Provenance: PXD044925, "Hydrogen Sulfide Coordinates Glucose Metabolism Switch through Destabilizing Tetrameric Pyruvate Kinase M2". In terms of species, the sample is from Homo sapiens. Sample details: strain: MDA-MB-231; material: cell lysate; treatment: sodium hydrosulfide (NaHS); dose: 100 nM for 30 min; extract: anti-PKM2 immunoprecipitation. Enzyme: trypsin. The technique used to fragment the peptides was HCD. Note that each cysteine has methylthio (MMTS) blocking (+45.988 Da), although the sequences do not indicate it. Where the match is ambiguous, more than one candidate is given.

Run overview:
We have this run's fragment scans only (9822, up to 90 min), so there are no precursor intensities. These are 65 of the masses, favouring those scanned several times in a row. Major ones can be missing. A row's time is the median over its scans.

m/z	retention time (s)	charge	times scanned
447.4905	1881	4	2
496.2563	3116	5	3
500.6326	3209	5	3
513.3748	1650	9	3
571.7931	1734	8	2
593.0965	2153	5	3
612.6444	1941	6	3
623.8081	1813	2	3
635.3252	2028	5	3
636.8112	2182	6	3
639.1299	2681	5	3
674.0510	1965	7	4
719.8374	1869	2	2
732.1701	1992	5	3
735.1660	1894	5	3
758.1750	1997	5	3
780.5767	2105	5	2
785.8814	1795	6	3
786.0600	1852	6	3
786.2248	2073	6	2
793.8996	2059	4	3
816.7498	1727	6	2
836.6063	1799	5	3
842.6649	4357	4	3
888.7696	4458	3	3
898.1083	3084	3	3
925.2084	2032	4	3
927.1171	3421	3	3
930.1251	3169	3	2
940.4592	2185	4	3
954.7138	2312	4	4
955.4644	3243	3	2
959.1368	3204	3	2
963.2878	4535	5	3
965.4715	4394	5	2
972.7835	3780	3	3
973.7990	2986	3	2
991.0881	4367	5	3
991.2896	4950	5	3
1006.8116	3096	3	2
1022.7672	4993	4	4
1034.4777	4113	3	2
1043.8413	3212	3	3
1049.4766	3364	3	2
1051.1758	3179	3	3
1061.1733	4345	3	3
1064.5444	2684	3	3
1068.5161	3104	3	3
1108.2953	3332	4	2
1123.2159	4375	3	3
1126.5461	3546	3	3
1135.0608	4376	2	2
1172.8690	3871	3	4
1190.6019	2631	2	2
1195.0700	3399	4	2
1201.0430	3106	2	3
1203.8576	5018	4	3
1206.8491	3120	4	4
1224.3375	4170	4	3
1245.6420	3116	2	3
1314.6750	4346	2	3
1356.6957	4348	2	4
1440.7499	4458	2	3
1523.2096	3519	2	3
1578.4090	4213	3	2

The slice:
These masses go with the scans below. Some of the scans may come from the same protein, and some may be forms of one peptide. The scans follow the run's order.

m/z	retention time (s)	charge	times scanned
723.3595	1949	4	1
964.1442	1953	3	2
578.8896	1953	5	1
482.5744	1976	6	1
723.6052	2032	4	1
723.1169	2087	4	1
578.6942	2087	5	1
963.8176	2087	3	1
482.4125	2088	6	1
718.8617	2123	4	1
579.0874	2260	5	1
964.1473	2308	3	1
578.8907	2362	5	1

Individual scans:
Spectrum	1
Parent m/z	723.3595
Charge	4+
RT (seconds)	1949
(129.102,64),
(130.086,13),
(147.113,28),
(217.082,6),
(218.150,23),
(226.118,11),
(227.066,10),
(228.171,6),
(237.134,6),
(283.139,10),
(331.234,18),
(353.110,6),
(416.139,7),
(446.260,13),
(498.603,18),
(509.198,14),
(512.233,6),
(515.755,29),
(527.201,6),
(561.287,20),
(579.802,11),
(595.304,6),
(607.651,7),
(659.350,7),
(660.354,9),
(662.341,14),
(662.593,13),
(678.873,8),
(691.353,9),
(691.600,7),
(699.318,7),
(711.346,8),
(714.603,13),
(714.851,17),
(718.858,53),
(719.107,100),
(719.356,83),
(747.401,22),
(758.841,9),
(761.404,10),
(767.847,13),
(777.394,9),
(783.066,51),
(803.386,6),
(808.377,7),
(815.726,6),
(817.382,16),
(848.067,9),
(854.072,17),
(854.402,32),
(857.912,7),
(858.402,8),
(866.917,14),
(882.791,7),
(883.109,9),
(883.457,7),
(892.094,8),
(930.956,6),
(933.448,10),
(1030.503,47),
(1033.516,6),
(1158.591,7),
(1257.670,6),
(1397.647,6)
Peak annotations: 147.113 is y1 +K, 218.150 is y2 +A, 331.234 is y3 +I, 446.260 is y4 +D, 561.287 is y5 +N(deam), 660.354 is y6 +V, 761.404 is y7 +T, 933.448 is y9 +GD, 1030.503 is y10 +P, 515.755 is y10++, 1158.591 is y11 +K, 579.802 is y11++, 1257.670 is y12 +V, 678.873 is y13++ +V, 747.401 is y14++ +H, 498.603 is y14+++, 607.651 is y18+++, 783.066 is y23+++, 882.791 is y26+++ +GNK, 662.341 is y26++++, 416.139 is b4, 699.318 is b14++, 767.847 is b15++ +H, 512.233 is b15+++, 817.382 is b16++ +V, 866.917 is b17++ +V, 930.956 is b18++ +K, 815.726 is b24+++, 854.072 is b25+++ +D, 129.102 is y1-H2O, 130.086 is y1-NH3, 227.066 is b2-H2O, 758.841 is b15-H2O++, 808.377 is b16-H2O++, 857.912 is b17-H2O++, 858.402 is b17-NH3++, 217.082 is a2, 718.858 is parent-H2O++++, 719.107 is parent-NH3++++, 228.171 is internal VK, 237.134 is internal VH, 662.593 is y26++++ M+1, 719.356 is parent-NH3++++ M+1, 854.402 is b25+++ M+1
Candidate peptides:
- EDGNKPGKEDGNGVHVVKPGDTVN(deam)DIAK [0.99]

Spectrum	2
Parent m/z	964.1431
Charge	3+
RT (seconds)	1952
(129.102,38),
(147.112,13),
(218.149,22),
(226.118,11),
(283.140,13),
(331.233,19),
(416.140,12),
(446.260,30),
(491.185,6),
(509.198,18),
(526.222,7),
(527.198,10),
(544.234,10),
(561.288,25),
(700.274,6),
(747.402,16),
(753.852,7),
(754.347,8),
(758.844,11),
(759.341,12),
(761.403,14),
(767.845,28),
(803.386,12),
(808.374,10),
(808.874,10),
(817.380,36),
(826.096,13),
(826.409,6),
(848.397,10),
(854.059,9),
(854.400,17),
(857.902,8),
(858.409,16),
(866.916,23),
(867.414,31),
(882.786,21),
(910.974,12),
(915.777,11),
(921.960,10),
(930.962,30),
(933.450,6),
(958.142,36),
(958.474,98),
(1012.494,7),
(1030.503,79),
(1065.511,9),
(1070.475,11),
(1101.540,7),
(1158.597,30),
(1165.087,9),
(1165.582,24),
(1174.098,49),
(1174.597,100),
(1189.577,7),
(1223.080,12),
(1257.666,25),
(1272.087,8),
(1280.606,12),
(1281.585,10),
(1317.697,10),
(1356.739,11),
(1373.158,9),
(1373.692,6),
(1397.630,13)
The same neutral mass as scan 1, in a different charge state and at about the same time. Recurring here: scan 1's y5, y7, y9, y10, y11, y12, y14++ and y26+++.
Peak annotations: 147.112 is y1 +K, 218.149 is y2 +A, 331.233 is y3 +I, 446.260 is y4 +D, 561.288 is y5 +N(deam), 761.403 is y7 +TV, 933.450 is y9 +GD, 1030.503 is y10 +P, 1158.597 is y11 +K, 1257.666 is y12 +V, 1356.739 is y13 +V, 747.402 is y14++ +H, 910.974 is y18++, 1174.098 is y23++, 882.786 is y26+++ +GNK, 416.140 is b4, 544.234 is b5 +K, 826.409 is b8 +PGK, 1070.475 is b10 +ED, 1397.630 is b14, 767.845 is b15++ +H, 817.380 is b16++ +V, 866.916 is b17++ +V, 930.962 is b18++ +K, 1065.511 is b21++ +PGD, 1223.080 is b24++ +TVN(deam), 1280.606 is b25++ +D, 129.102 is y1-H2O, 1012.494 is y10-H2O, 1165.087 is y23-H2O++, 526.222 is b5-H2O, 758.844 is b15-H2O++, 759.341 is b15-NH3++, 808.374 is b16-H2O++, 808.874 is b16-NH3++, 857.902 is b17-H2O++, 921.960 is b18-H2O++, 1272.087 is b25-NH3++, 958.142 is parent-H2O+++, 958.474 is parent-NH3+++, 858.409 is b17-H2O++ M+1, 867.414 is b17++ M+1, 1165.582 is y23-H2O++ M+1, 1174.597 is y23++ M+1
Candidate peptides:
- EDGNKPGKEDGNGVHVVKPGDTVN(deam)DIAK [0.99]

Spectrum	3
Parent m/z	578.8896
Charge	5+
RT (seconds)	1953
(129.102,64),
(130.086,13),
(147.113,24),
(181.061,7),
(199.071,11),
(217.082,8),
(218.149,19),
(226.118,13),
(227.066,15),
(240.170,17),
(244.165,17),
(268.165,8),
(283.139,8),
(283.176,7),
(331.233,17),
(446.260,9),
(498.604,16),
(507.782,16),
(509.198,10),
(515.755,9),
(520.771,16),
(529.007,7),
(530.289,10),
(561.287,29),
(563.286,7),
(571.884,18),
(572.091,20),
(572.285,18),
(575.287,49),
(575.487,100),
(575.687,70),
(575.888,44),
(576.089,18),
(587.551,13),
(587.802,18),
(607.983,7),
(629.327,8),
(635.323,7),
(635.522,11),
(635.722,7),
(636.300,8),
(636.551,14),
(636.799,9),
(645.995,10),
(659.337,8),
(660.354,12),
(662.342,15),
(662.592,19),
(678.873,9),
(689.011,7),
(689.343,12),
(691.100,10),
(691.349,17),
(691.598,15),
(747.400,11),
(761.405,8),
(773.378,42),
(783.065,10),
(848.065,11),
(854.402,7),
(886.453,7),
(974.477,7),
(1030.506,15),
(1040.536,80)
The same neutral mass as scan 1, in a different charge state and at about the same time. Recurring here: scan 1's y6, y7, y10, y10++, y13++, y14++, y14+++ and y23+++.
Peak annotations: 147.113 is y1 +K, 218.149 is y2 +A, 331.233 is y3 +I, 446.260 is y4 +D, 561.287 is y5 +N(deam), 660.354 is y6 +V, 761.405 is y7 +T, 1030.506 is y10 +PGD, 515.755 is y10++, 678.873 is y13++ +VVK, 747.400 is y14++ +H, 498.604 is y14+++, 645.995 is y19+++, 689.011 is y20+++ +E, 783.065 is y23+++ +PGK, 129.102 is y1-H2O, 130.086 is y1-NH3, 227.066 is b2-H2O, 217.082 is a2, 575.287 is parent-H2O^5, 575.487 is parent-NH3^5, 283.176 is internal KPG, 575.687 is parent-NH3^5 M+1, 575.888 is parent-NH3^5 M+2, 576.089 is parent-NH3^5 M+3, 689.343 is y20+++ M+1
Candidate peptides:
- EDGNKPGKEDGNGVHVVKPGDTVN(deam)DIAK [0.99]

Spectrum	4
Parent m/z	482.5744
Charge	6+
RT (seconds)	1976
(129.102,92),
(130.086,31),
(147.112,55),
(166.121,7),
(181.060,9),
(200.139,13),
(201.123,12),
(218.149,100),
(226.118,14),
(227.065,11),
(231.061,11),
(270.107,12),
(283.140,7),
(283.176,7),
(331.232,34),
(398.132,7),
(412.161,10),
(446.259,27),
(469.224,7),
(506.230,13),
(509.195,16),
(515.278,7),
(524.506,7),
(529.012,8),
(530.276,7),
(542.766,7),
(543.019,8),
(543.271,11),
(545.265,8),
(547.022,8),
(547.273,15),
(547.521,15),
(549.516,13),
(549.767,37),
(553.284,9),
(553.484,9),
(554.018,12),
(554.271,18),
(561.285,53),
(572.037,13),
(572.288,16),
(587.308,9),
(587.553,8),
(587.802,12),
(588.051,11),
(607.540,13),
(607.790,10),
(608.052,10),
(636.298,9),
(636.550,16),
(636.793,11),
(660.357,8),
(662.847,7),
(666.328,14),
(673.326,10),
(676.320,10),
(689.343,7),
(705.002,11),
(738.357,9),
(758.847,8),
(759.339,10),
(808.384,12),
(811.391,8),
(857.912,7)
The same neutral mass as scan 2, at another charge and at about the same time. Shared peaks include that scan's y1, y2, y3, y4 and y5.
Peak annotations: 147.112 is y1 +K, 218.149 is y2 +A, 331.232 is y3 +I, 166.121 is y3++, 446.259 is y4 +D, 561.285 is y5 +N(deam), 660.357 is y6 +V, 129.102 is y1-H2O, 130.086 is y1-NH3, 200.139 is y2-H2O, 201.123 is y2-NH3, 543.271 is y5-H2O, 227.065 is b2-H2O, 398.132 is b4-H2O, 469.224 is b9-H2O++, 758.847 is b15-H2O++, 857.912 is b17-H2O++, 231.061 is internal N(deam)D, 270.107 is internal PGD, 283.176 is internal KPG
Candidate peptides:
- EDGNKPGKEDGNGVHVVKPGDTVN(deam)DIAK [0.85]
- none of these [0.15]

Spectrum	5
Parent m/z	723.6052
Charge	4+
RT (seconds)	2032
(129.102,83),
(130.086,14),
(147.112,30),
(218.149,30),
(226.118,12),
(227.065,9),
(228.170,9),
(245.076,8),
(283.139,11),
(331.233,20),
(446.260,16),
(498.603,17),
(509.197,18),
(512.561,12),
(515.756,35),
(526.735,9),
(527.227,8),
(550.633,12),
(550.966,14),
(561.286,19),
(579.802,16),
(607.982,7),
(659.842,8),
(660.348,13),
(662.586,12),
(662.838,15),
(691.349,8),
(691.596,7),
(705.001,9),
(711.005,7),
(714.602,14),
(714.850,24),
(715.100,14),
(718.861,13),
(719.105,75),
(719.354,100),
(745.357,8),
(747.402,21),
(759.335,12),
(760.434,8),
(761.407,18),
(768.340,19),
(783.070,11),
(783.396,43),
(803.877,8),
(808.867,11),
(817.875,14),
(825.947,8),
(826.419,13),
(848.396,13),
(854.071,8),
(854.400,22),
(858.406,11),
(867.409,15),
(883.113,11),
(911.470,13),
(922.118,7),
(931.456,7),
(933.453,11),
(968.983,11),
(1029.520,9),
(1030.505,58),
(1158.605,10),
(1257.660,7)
Relative to scan 3, this peptide measures about 0.98 Da heavier. Shared peaks include scan 3's y4, y5, y6, y7, y10, y10++, y14++ and y14+++. Moved by the same mass, divided by the ion's charge: that scan's y23+++ to 783.396.
Peak annotations: 147.112 is y1 +K, 218.149 is y2 +A, 331.233 is y3 +I, 446.260 is y4 +D, 561.286 is y5 +N(deam), 660.348 is y6 +V, 761.407 is y7 +T, 933.453 is y9 +GD, 1030.505 is y10 +P, 515.756 is y10++, 1158.605 is y11 +K, 579.802 is y11++, 1257.660 is y12 +V, 747.402 is y14++ +HV, 498.603 is y14+++, 550.633 is y16+++ +GV, 911.470 is y18++ +GN(deam), 607.982 is y18+++, 968.983 is y19++ +D, 783.396 is y23+++, 883.113 is y26+++ +GNK, 662.586 is y26++++, 691.349 is y27++++ +D, 245.076 is b2 +ED, 768.340 is b15++, 512.561 is b15+++, 817.875 is b16++ +V, 867.409 is b17++ +V, 931.456 is b18++ +K, 711.005 is b21+++ +PGD, 854.400 is b25+++, 129.102 is y1-H2O, 130.086 is y1-NH3, 227.065 is b2-H2O, 526.735 is b10-H2O++, 527.227 is b10-NH3++, 759.335 is b15-H2O++, 808.867 is b16-H2O++, 719.105 is parent-H2O++++, 719.354 is parent-NH3++++, 228.170 is internal VK, 550.966 is y16+++ M+1, 662.838 is y26++++ M+1, 691.596 is y27++++ M+1
Candidate peptides:
- EDGNKPGKEDGN(deam)GVHVVKPGDTVN(deam)DIAK [0.85]
- none of these [0.15]

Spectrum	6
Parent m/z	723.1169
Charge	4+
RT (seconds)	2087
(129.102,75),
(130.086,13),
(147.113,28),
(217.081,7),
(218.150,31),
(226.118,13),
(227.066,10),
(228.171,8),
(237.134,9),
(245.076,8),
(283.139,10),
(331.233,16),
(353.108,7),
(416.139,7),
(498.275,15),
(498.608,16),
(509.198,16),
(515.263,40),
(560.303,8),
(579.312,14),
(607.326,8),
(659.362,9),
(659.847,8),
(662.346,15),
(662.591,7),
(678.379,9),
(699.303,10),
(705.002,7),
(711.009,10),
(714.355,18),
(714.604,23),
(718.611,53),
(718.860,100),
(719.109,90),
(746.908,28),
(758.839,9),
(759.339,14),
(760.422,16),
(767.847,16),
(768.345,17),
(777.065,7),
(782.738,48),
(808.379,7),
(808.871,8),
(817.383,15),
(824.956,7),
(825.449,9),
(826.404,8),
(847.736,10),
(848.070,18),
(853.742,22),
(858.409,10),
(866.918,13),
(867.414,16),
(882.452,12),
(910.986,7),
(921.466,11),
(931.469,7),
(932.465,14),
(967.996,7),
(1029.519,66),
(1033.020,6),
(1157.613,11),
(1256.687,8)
Against scan 4, the neutral mass is about 0.96 Da lighter. Recurring here: scan 4's y1, y2 and y3.
Peak annotations: 147.113 is y1 +K, 218.150 is y2 +A, 331.233 is y3 +I, 560.303 is y5 +ND, 760.422 is y7 +TV, 932.465 is y9 +GD, 1029.519 is y10 +P, 515.263 is y10++, 1157.613 is y11 +K, 579.312 is y11++, 1256.687 is y12 +V, 678.379 is y13++ +V, 746.908 is y14++ +H, 498.275 is y14+++, 824.956 is y16++ +GV, 607.326 is y18+++ +GN, 967.996 is y19++ +D, 782.738 is y23+++, 882.452 is y26+++ +GNK, 245.076 is b2 +ED, 416.139 is b4 +GN, 826.404 is b8, 767.847 is b15++, 817.383 is b16++ +V, 866.918 is b17++ +V, 853.742 is b25+++, 129.102 is y1-H2O, 130.086 is y1-NH3, 227.066 is b2-H2O, 758.839 is b15-H2O++, 759.339 is b15-NH3++, 808.871 is b16-NH3++, 217.081 is a2, 718.611 is parent-H2O++++, 718.860 is parent-NH3++++, 228.171 is internal VK, 237.134 is internal VH, 498.608 is y14+++ M+1, 719.109 is parent-NH3++++ M+1, 768.345 is b15++ M+1, 867.414 is b17++ M+1
Candidate peptides:
- EDGNKPGKEDGNGVHVVKPGDTVNDIAK [0.99]

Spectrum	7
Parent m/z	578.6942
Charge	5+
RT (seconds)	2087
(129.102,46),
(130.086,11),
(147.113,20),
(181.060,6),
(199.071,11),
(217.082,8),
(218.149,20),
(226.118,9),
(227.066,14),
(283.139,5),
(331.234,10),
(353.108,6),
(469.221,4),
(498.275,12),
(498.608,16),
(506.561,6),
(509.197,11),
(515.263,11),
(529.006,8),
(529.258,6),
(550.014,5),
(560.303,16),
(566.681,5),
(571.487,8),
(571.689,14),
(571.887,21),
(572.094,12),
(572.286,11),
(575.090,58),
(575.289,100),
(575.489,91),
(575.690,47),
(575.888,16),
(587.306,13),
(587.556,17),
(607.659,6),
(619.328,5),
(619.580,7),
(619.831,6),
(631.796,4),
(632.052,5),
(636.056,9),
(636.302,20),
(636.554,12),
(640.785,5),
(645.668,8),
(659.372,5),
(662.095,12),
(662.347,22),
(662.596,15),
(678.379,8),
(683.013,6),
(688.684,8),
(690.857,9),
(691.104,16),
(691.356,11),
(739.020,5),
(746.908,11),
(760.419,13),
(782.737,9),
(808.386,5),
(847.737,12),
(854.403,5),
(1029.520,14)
The same neutral mass as scan 6, at another charge and at about the same time. Shared peaks include that scan's y5, y7, y10, y10++, y13++, y14++, y14+++ and y23+++.
Peak annotations: 147.113 is y1 +K, 218.149 is y2 +A, 331.234 is y3 +I, 560.303 is y5 +ND, 659.372 is y6 +V, 760.419 is y7 +T, 1029.520 is y10 +PGD, 515.263 is y10++, 678.379 is y13++ +VVK, 746.908 is y14++ +H, 498.275 is y14+++, 645.668 is y19+++, 688.684 is y20+++ +E, 782.737 is y23+++ +PGK, 129.102 is y1-H2O, 130.086 is y1-NH3, 227.066 is b2-H2O, 808.386 is b8-H2O, 469.221 is b9-H2O++, 217.082 is a2, 575.090 is parent-H2O^5, 575.289 is parent-NH3^5, 498.608 is y14+++ M+1, 575.489 is parent-NH3^5 M+1, 575.690 is parent-NH3^5 M+2, 575.888 is parent-NH3^5 M+3
Candidate peptides:
- EDGNKPGKEDGNGVHVVKPGDTVNDIAK [0.90]

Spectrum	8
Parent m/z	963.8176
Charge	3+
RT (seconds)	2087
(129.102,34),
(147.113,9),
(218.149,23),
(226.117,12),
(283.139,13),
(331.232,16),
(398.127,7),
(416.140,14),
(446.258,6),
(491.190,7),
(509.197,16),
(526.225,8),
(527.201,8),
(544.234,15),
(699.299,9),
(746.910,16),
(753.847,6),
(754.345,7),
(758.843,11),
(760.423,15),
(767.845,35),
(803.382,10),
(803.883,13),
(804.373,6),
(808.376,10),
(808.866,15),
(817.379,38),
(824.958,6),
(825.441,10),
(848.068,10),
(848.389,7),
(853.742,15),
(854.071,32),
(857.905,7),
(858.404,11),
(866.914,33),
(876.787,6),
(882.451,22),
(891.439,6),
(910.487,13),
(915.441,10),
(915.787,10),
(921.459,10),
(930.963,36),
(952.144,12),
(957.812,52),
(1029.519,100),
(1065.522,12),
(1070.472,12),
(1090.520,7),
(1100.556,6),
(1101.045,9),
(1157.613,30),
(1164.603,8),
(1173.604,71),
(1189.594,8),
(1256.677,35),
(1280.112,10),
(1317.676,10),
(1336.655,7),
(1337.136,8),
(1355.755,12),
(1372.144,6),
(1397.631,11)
Same neutral mass as scan 7, in a different charge state and at about the same time. Shared peaks include scan 7's y1, y2, y3, y7, y10 and y14++.
Peak annotations: 147.113 is y1 +K, 218.149 is y2 +A, 331.232 is y3 +I, 446.258 is y4 +D, 760.423 is y7 +TVN, 1029.519 is y10 +PGD, 1157.613 is y11 +K, 1256.677 is y12 +V, 1355.755 is y13 +V, 746.910 is y14++ +H, 824.958 is y16++ +GV, 910.487 is y18++ +GN, 1173.604 is y23++, 416.140 is b4, 544.234 is b5 +K, 1070.472 is b10, 1397.631 is b14, 767.845 is b15++ +H, 817.379 is b16++ +V, 866.914 is b17++ +V, 930.963 is b18++ +K, 1065.522 is b21++ +PGD, 1280.112 is b25++, 1336.655 is b26++ +I, 129.102 is y1-H2O, 915.441 is y9-NH3, 1164.603 is y23-H2O++, 398.127 is b4-H2O, 526.225 is b5-H2O, 758.843 is b15-H2O++, 808.376 is b16-H2O++, 808.866 is b16-NH3++, 857.905 is b17-H2O++, 957.812 is parent-H2O+++, 858.404 is b17-H2O++ M+1
Candidate peptides:
- EDGNKPGKEDGNGVHVVKPGDTVNDIAK [0.99]

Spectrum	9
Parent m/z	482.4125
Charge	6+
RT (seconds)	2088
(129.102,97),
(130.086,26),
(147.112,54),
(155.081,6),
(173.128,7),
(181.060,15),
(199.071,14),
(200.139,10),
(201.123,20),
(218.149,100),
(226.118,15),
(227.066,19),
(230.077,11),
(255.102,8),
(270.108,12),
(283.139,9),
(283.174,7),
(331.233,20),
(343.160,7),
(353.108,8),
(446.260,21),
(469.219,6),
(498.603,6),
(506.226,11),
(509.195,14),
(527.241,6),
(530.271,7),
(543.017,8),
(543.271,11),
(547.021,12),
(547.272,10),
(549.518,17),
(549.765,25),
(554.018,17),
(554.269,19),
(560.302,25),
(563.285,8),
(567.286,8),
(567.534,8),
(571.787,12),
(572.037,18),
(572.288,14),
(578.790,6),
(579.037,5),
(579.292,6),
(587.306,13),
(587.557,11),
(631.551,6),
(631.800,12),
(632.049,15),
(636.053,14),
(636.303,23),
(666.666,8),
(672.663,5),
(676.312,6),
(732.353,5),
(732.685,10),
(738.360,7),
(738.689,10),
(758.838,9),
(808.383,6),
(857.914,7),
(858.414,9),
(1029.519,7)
Same neutral mass as scan 8, at another charge and at about the same time. The peaks in common include that scan's y1, y2, y3, y4 and y10.
Peak annotations: 147.112 is y1 +K, 218.149 is y2 +A, 331.233 is y3 +I, 446.260 is y4 +D, 560.302 is y5 +N, 1029.519 is y10, 129.102 is y1-H2O, 130.086 is y1-NH3, 200.139 is y2-H2O, 201.123 is y2-NH3, 543.271 is y5-NH3, 858.414 is y8-NH3, 227.066 is b2-H2O, 469.219 is b9-H2O++, 758.838 is b15-H2O++, 857.914 is b17-H2O++, 270.108 is internal PGD, 283.174 is internal KPG, 343.160 is internal NDI, 527.241 is internal PGKED
Candidate peptides:
- EDGNKPGKEDGNGVHVVKPGDTVNDIAK [0.60]
- none of these [0.40]

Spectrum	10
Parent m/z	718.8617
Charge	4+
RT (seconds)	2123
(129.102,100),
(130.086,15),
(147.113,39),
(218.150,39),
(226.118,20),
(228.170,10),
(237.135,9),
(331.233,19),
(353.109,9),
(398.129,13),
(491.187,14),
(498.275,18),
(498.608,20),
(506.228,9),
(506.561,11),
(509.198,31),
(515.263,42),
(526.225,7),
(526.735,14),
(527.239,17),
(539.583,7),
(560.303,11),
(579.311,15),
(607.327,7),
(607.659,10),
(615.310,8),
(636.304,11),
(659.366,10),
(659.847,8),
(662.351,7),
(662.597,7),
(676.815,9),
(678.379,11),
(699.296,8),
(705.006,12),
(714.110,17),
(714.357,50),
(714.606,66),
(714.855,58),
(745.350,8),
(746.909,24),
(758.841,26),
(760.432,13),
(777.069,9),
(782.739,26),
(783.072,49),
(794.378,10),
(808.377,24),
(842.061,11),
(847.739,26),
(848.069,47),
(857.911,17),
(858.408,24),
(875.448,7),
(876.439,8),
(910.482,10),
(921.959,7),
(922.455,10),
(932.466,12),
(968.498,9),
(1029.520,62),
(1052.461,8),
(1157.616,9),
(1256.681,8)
Peak annotations: 147.113 is y1 +K, 218.150 is y2 +A, 331.233 is y3 +I, 560.303 is y5 +ND, 659.366 is y6 +V, 875.448 is y8 +DT, 932.466 is y9 +G, 1029.520 is y10 +P, 515.263 is y10++, 1157.616 is y11 +K, 579.311 is y11++, 1256.681 is y12 +V, 678.379 is y13++ +V, 746.909 is y14++ +H, 498.275 is y14+++, 777.069 is y23+++, 506.561 is b15+++, 539.583 is b16+++ +V, 858.408 is b17++ +V, 922.455 is b18++ +K, 615.310 is b18+++, 705.006 is b21+++ +PGD, 848.069 is b25+++, 129.102 is y1-H2O, 130.086 is y1-NH3, 398.129 is b4-H2O, 526.225 is b5-H2O, 1052.461 is b10-H2O, 526.735 is b10-H2O++, 714.357 is parent-H2O++++, 714.606 is parent-NH3++++, 228.170 is internal VK, 237.135 is internal VH, 498.608 is y14+++ M+1, 527.239 is b10-H2O++ M+1, 714.855 is parent-NH3++++ M+1
Candidate peptides:
- EDGNKPGKEDGN(-nh3)GVHVVKPGDTVNDIAK [0.45]
- EDGN(-nh3)KPGKEDGNGVHVVKPGDTVNDIAK [0.10]
- none of these [0.45]
The doubt is over which residue is modified.

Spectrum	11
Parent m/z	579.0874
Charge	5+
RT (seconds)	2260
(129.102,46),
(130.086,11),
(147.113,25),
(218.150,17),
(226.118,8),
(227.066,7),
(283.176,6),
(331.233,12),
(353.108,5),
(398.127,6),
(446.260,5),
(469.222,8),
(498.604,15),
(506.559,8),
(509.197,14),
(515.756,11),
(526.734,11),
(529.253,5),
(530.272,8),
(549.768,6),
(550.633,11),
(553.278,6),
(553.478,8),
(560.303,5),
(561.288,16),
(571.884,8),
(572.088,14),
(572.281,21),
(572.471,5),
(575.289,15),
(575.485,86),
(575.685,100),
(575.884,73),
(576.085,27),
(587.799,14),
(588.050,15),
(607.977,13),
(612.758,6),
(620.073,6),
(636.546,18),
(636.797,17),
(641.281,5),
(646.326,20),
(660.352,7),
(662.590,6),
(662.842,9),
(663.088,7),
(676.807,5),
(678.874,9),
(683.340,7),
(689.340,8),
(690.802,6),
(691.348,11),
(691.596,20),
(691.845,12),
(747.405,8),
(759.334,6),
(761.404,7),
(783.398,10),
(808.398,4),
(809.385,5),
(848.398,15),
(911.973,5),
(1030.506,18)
The same neutral mass as scan 5, at another charge, but 4 min later. Recurring here: scan 5's y7, y10, y10++, y14++, y14+++, y16+++, y18+++ and y23+++.
Peak annotations: 147.113 is y1 +K, 218.150 is y2 +A, 331.233 is y3 +I, 446.260 is y4 +D, 561.288 is y5 +N(deam), 660.352 is y6 +V, 761.404 is y7 +T, 1030.506 is y10 +PGD, 515.756 is y10++, 678.874 is y13++ +VVK, 747.405 is y14++ +H, 498.604 is y14+++, 550.633 is y16+++ +GV, 607.977 is y18+++ +GN(deam), 646.326 is y19+++ +D, 689.340 is y20+++ +E, 783.398 is y23+++ +PGK, 530.272 is y26^5 +GNK, 553.278 is y27^5 +D, 641.281 is b6, 129.102 is y1-H2O, 130.086 is y1-NH3, 227.066 is b2-H2O, 398.127 is b4-H2O, 808.398 is b8-H2O, 809.385 is b8-NH3, 469.222 is b9-H2O++, 526.734 is b10-H2O++, 612.758 is b12-H2O++, 690.802 is b14-H2O++, 759.334 is b15-H2O++, 575.485 is parent-H2O^5, 575.685 is parent-NH3^5, 283.176 is internal KPG, 553.478 is y27^5 M+1, 575.884 is parent-NH3^5 M+1, 576.085 is parent-NH3^5 M+2
Candidate peptides:
- EDGNKPGKEDGN(deam)GVHVVKPGDTVN(deam)DIAK [0.75]
- EDGNKPGKEDGNGVHVVKPGDTVN(deam)DIAK selected as M+1 [0.10]
- none of these [0.15]
Deamidation and a 13C precursor both add about 1 Da.

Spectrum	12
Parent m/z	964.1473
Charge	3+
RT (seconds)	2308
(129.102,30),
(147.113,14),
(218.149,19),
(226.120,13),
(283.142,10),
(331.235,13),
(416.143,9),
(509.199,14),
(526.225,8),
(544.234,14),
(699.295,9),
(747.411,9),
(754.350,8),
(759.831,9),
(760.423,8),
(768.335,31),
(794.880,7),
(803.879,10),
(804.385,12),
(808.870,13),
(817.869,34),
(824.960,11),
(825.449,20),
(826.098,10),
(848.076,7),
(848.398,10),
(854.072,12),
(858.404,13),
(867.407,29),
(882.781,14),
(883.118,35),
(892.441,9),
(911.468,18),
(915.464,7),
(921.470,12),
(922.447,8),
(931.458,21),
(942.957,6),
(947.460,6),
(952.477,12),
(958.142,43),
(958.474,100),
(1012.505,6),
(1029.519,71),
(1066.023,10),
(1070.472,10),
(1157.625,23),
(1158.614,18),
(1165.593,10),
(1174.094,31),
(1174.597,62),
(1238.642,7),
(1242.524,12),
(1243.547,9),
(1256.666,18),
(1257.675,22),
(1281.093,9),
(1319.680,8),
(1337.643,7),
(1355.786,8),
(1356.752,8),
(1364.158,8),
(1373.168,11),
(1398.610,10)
Same neutral mass as scan 3, in a different charge state, but 6 min later. A modification may sit on another residue here, which would move the fragments between the two sites. Shared peaks include that scan's y1, y2 and y3.
Peak annotations: 147.113 is y1 +K, 218.149 is y2 +A, 331.235 is y3 +I, 760.423 is y7, 1029.519 is y10 +PGD, 1157.625 is y11 +K, 1256.666 is y12 +V, 824.960 is y16++, 1174.094 is y23++, 882.781 is y26+++ +GNK, 416.143 is b4, 544.234 is b5 +K, 1070.472 is b10, 1242.524 is b12 +GN(deam), 1398.610 is b14 +GV, 768.335 is b15++ +H, 817.869 is b16++ +V, 867.407 is b17++ +V, 931.458 is b18++ +K, 1066.023 is b21++ +PGD, 129.102 is y1-H2O, 858.404 is y8-NH3, 1012.505 is y10-NH3, 1165.593 is y23-NH3++, 526.225 is b5-H2O, 759.831 is b15-NH3++, 808.870 is b16-H2O++, 922.447 is b18-H2O++, 1364.158 is b27-NH3++, 958.142 is parent-H2O+++, 958.474 is parent-NH3+++, 883.118 is y26+++ M+1, 1174.597 is y23++ M+1, 1257.675 is y12 M+1
Candidate peptides:
- EDGNKPGKEDGN(deam)GVHVVKPGDTVNDIAK [0.85]
- none of these [0.15]

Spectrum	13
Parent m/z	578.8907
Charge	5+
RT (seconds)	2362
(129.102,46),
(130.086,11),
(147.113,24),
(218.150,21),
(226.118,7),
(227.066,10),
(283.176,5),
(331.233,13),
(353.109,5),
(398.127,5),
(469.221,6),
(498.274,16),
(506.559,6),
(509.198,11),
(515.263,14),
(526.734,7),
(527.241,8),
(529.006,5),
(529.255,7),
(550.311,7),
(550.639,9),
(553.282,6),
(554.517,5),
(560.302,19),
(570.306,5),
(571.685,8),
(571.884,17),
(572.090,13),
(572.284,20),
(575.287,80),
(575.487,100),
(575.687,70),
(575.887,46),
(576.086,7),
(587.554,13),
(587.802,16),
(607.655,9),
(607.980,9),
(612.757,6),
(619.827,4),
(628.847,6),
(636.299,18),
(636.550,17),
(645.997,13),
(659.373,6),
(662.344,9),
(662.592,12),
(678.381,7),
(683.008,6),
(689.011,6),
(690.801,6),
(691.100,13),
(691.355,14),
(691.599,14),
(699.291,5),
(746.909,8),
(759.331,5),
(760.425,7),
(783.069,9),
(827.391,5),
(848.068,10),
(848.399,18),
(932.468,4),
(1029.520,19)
Peak annotations: 147.113 is y1 +K, 218.150 is y2 +A, 331.233 is y3 +I, 560.302 is y5 +ND, 659.373 is y6 +V, 760.425 is y7 +T, 932.468 is y9 +GD, 1029.520 is y10 +P, 515.263 is y10++, 628.847 is y12++ +VK, 678.381 is y13++ +V, 746.909 is y14++ +H, 498.274 is y14+++, 550.311 is y16+++ +GV, 699.291 is b7, 827.391 is b8 +K, 129.102 is y1-H2O, 130.086 is y1-NH3, 570.306 is y11-H2O++, 227.066 is b2-H2O, 612.757 is b12-H2O++, 690.801 is b14-H2O++, 759.331 is b15-H2O++, 575.287 is parent-H2O^5, 575.487 is parent-NH3^5, 283.176 is internal KPG, 575.687 is parent-NH3^5 M+1, 575.887 is parent-NH3^5 M+2, 576.086 is parent-NH3^5 M+3
Candidate peptides:
- EDGN(deam)KPGKEDGNGVHVVKPGDTVNDIAK [0.50]
- EDGNKPGKEDGN(deam)GVHVVKPGDTVNDIAK [0.35]
- EDGNKPGKEDGNGVHVVKPGDTVNDIAK selected as M+1 [0.05]

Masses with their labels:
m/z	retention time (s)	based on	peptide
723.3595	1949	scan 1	EDGNKPGKEDGNGVHVVKPGDTVN(deam)DIAK
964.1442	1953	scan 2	EDGNKPGKEDGNGVHVVKPGDTVN(deam)DIAK
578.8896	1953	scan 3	EDGNKPGKEDGNGVHVVKPGDTVN(deam)DIAK
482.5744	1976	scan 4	EDGNKPGKEDGNGVHVVKPGDTVN(deam)DIAK
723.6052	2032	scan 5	EDGNKPGKEDGN(deam)GVHVVKPGDTVN(deam)DIAK
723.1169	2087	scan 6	EDGNKPGKEDGNGVHVVKPGDTVNDIAK
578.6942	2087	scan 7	EDGNKPGKEDGNGVHVVKPGDTVNDIAK
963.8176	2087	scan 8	EDGNKPGKEDGNGVHVVKPGDTVNDIAK
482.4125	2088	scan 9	EDGNKPGKEDGNGVHVVKPGDTVNDIAK (uncertain)
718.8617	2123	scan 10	EDGNKPGKEDGN(-nh3)GVHVVKPGDTVNDIAK (only a guess)
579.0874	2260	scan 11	EDGNKPGKEDGN(deam)GVHVVKPGDTVN(deam)DIAK (uncertain)
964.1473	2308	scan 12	EDGNKPGKEDGN(deam)GVHVVKPGDTVNDIAK
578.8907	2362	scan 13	EDGN(deam)KPGKEDGNGVHVVKPGDTVNDIAK (modification uncertain)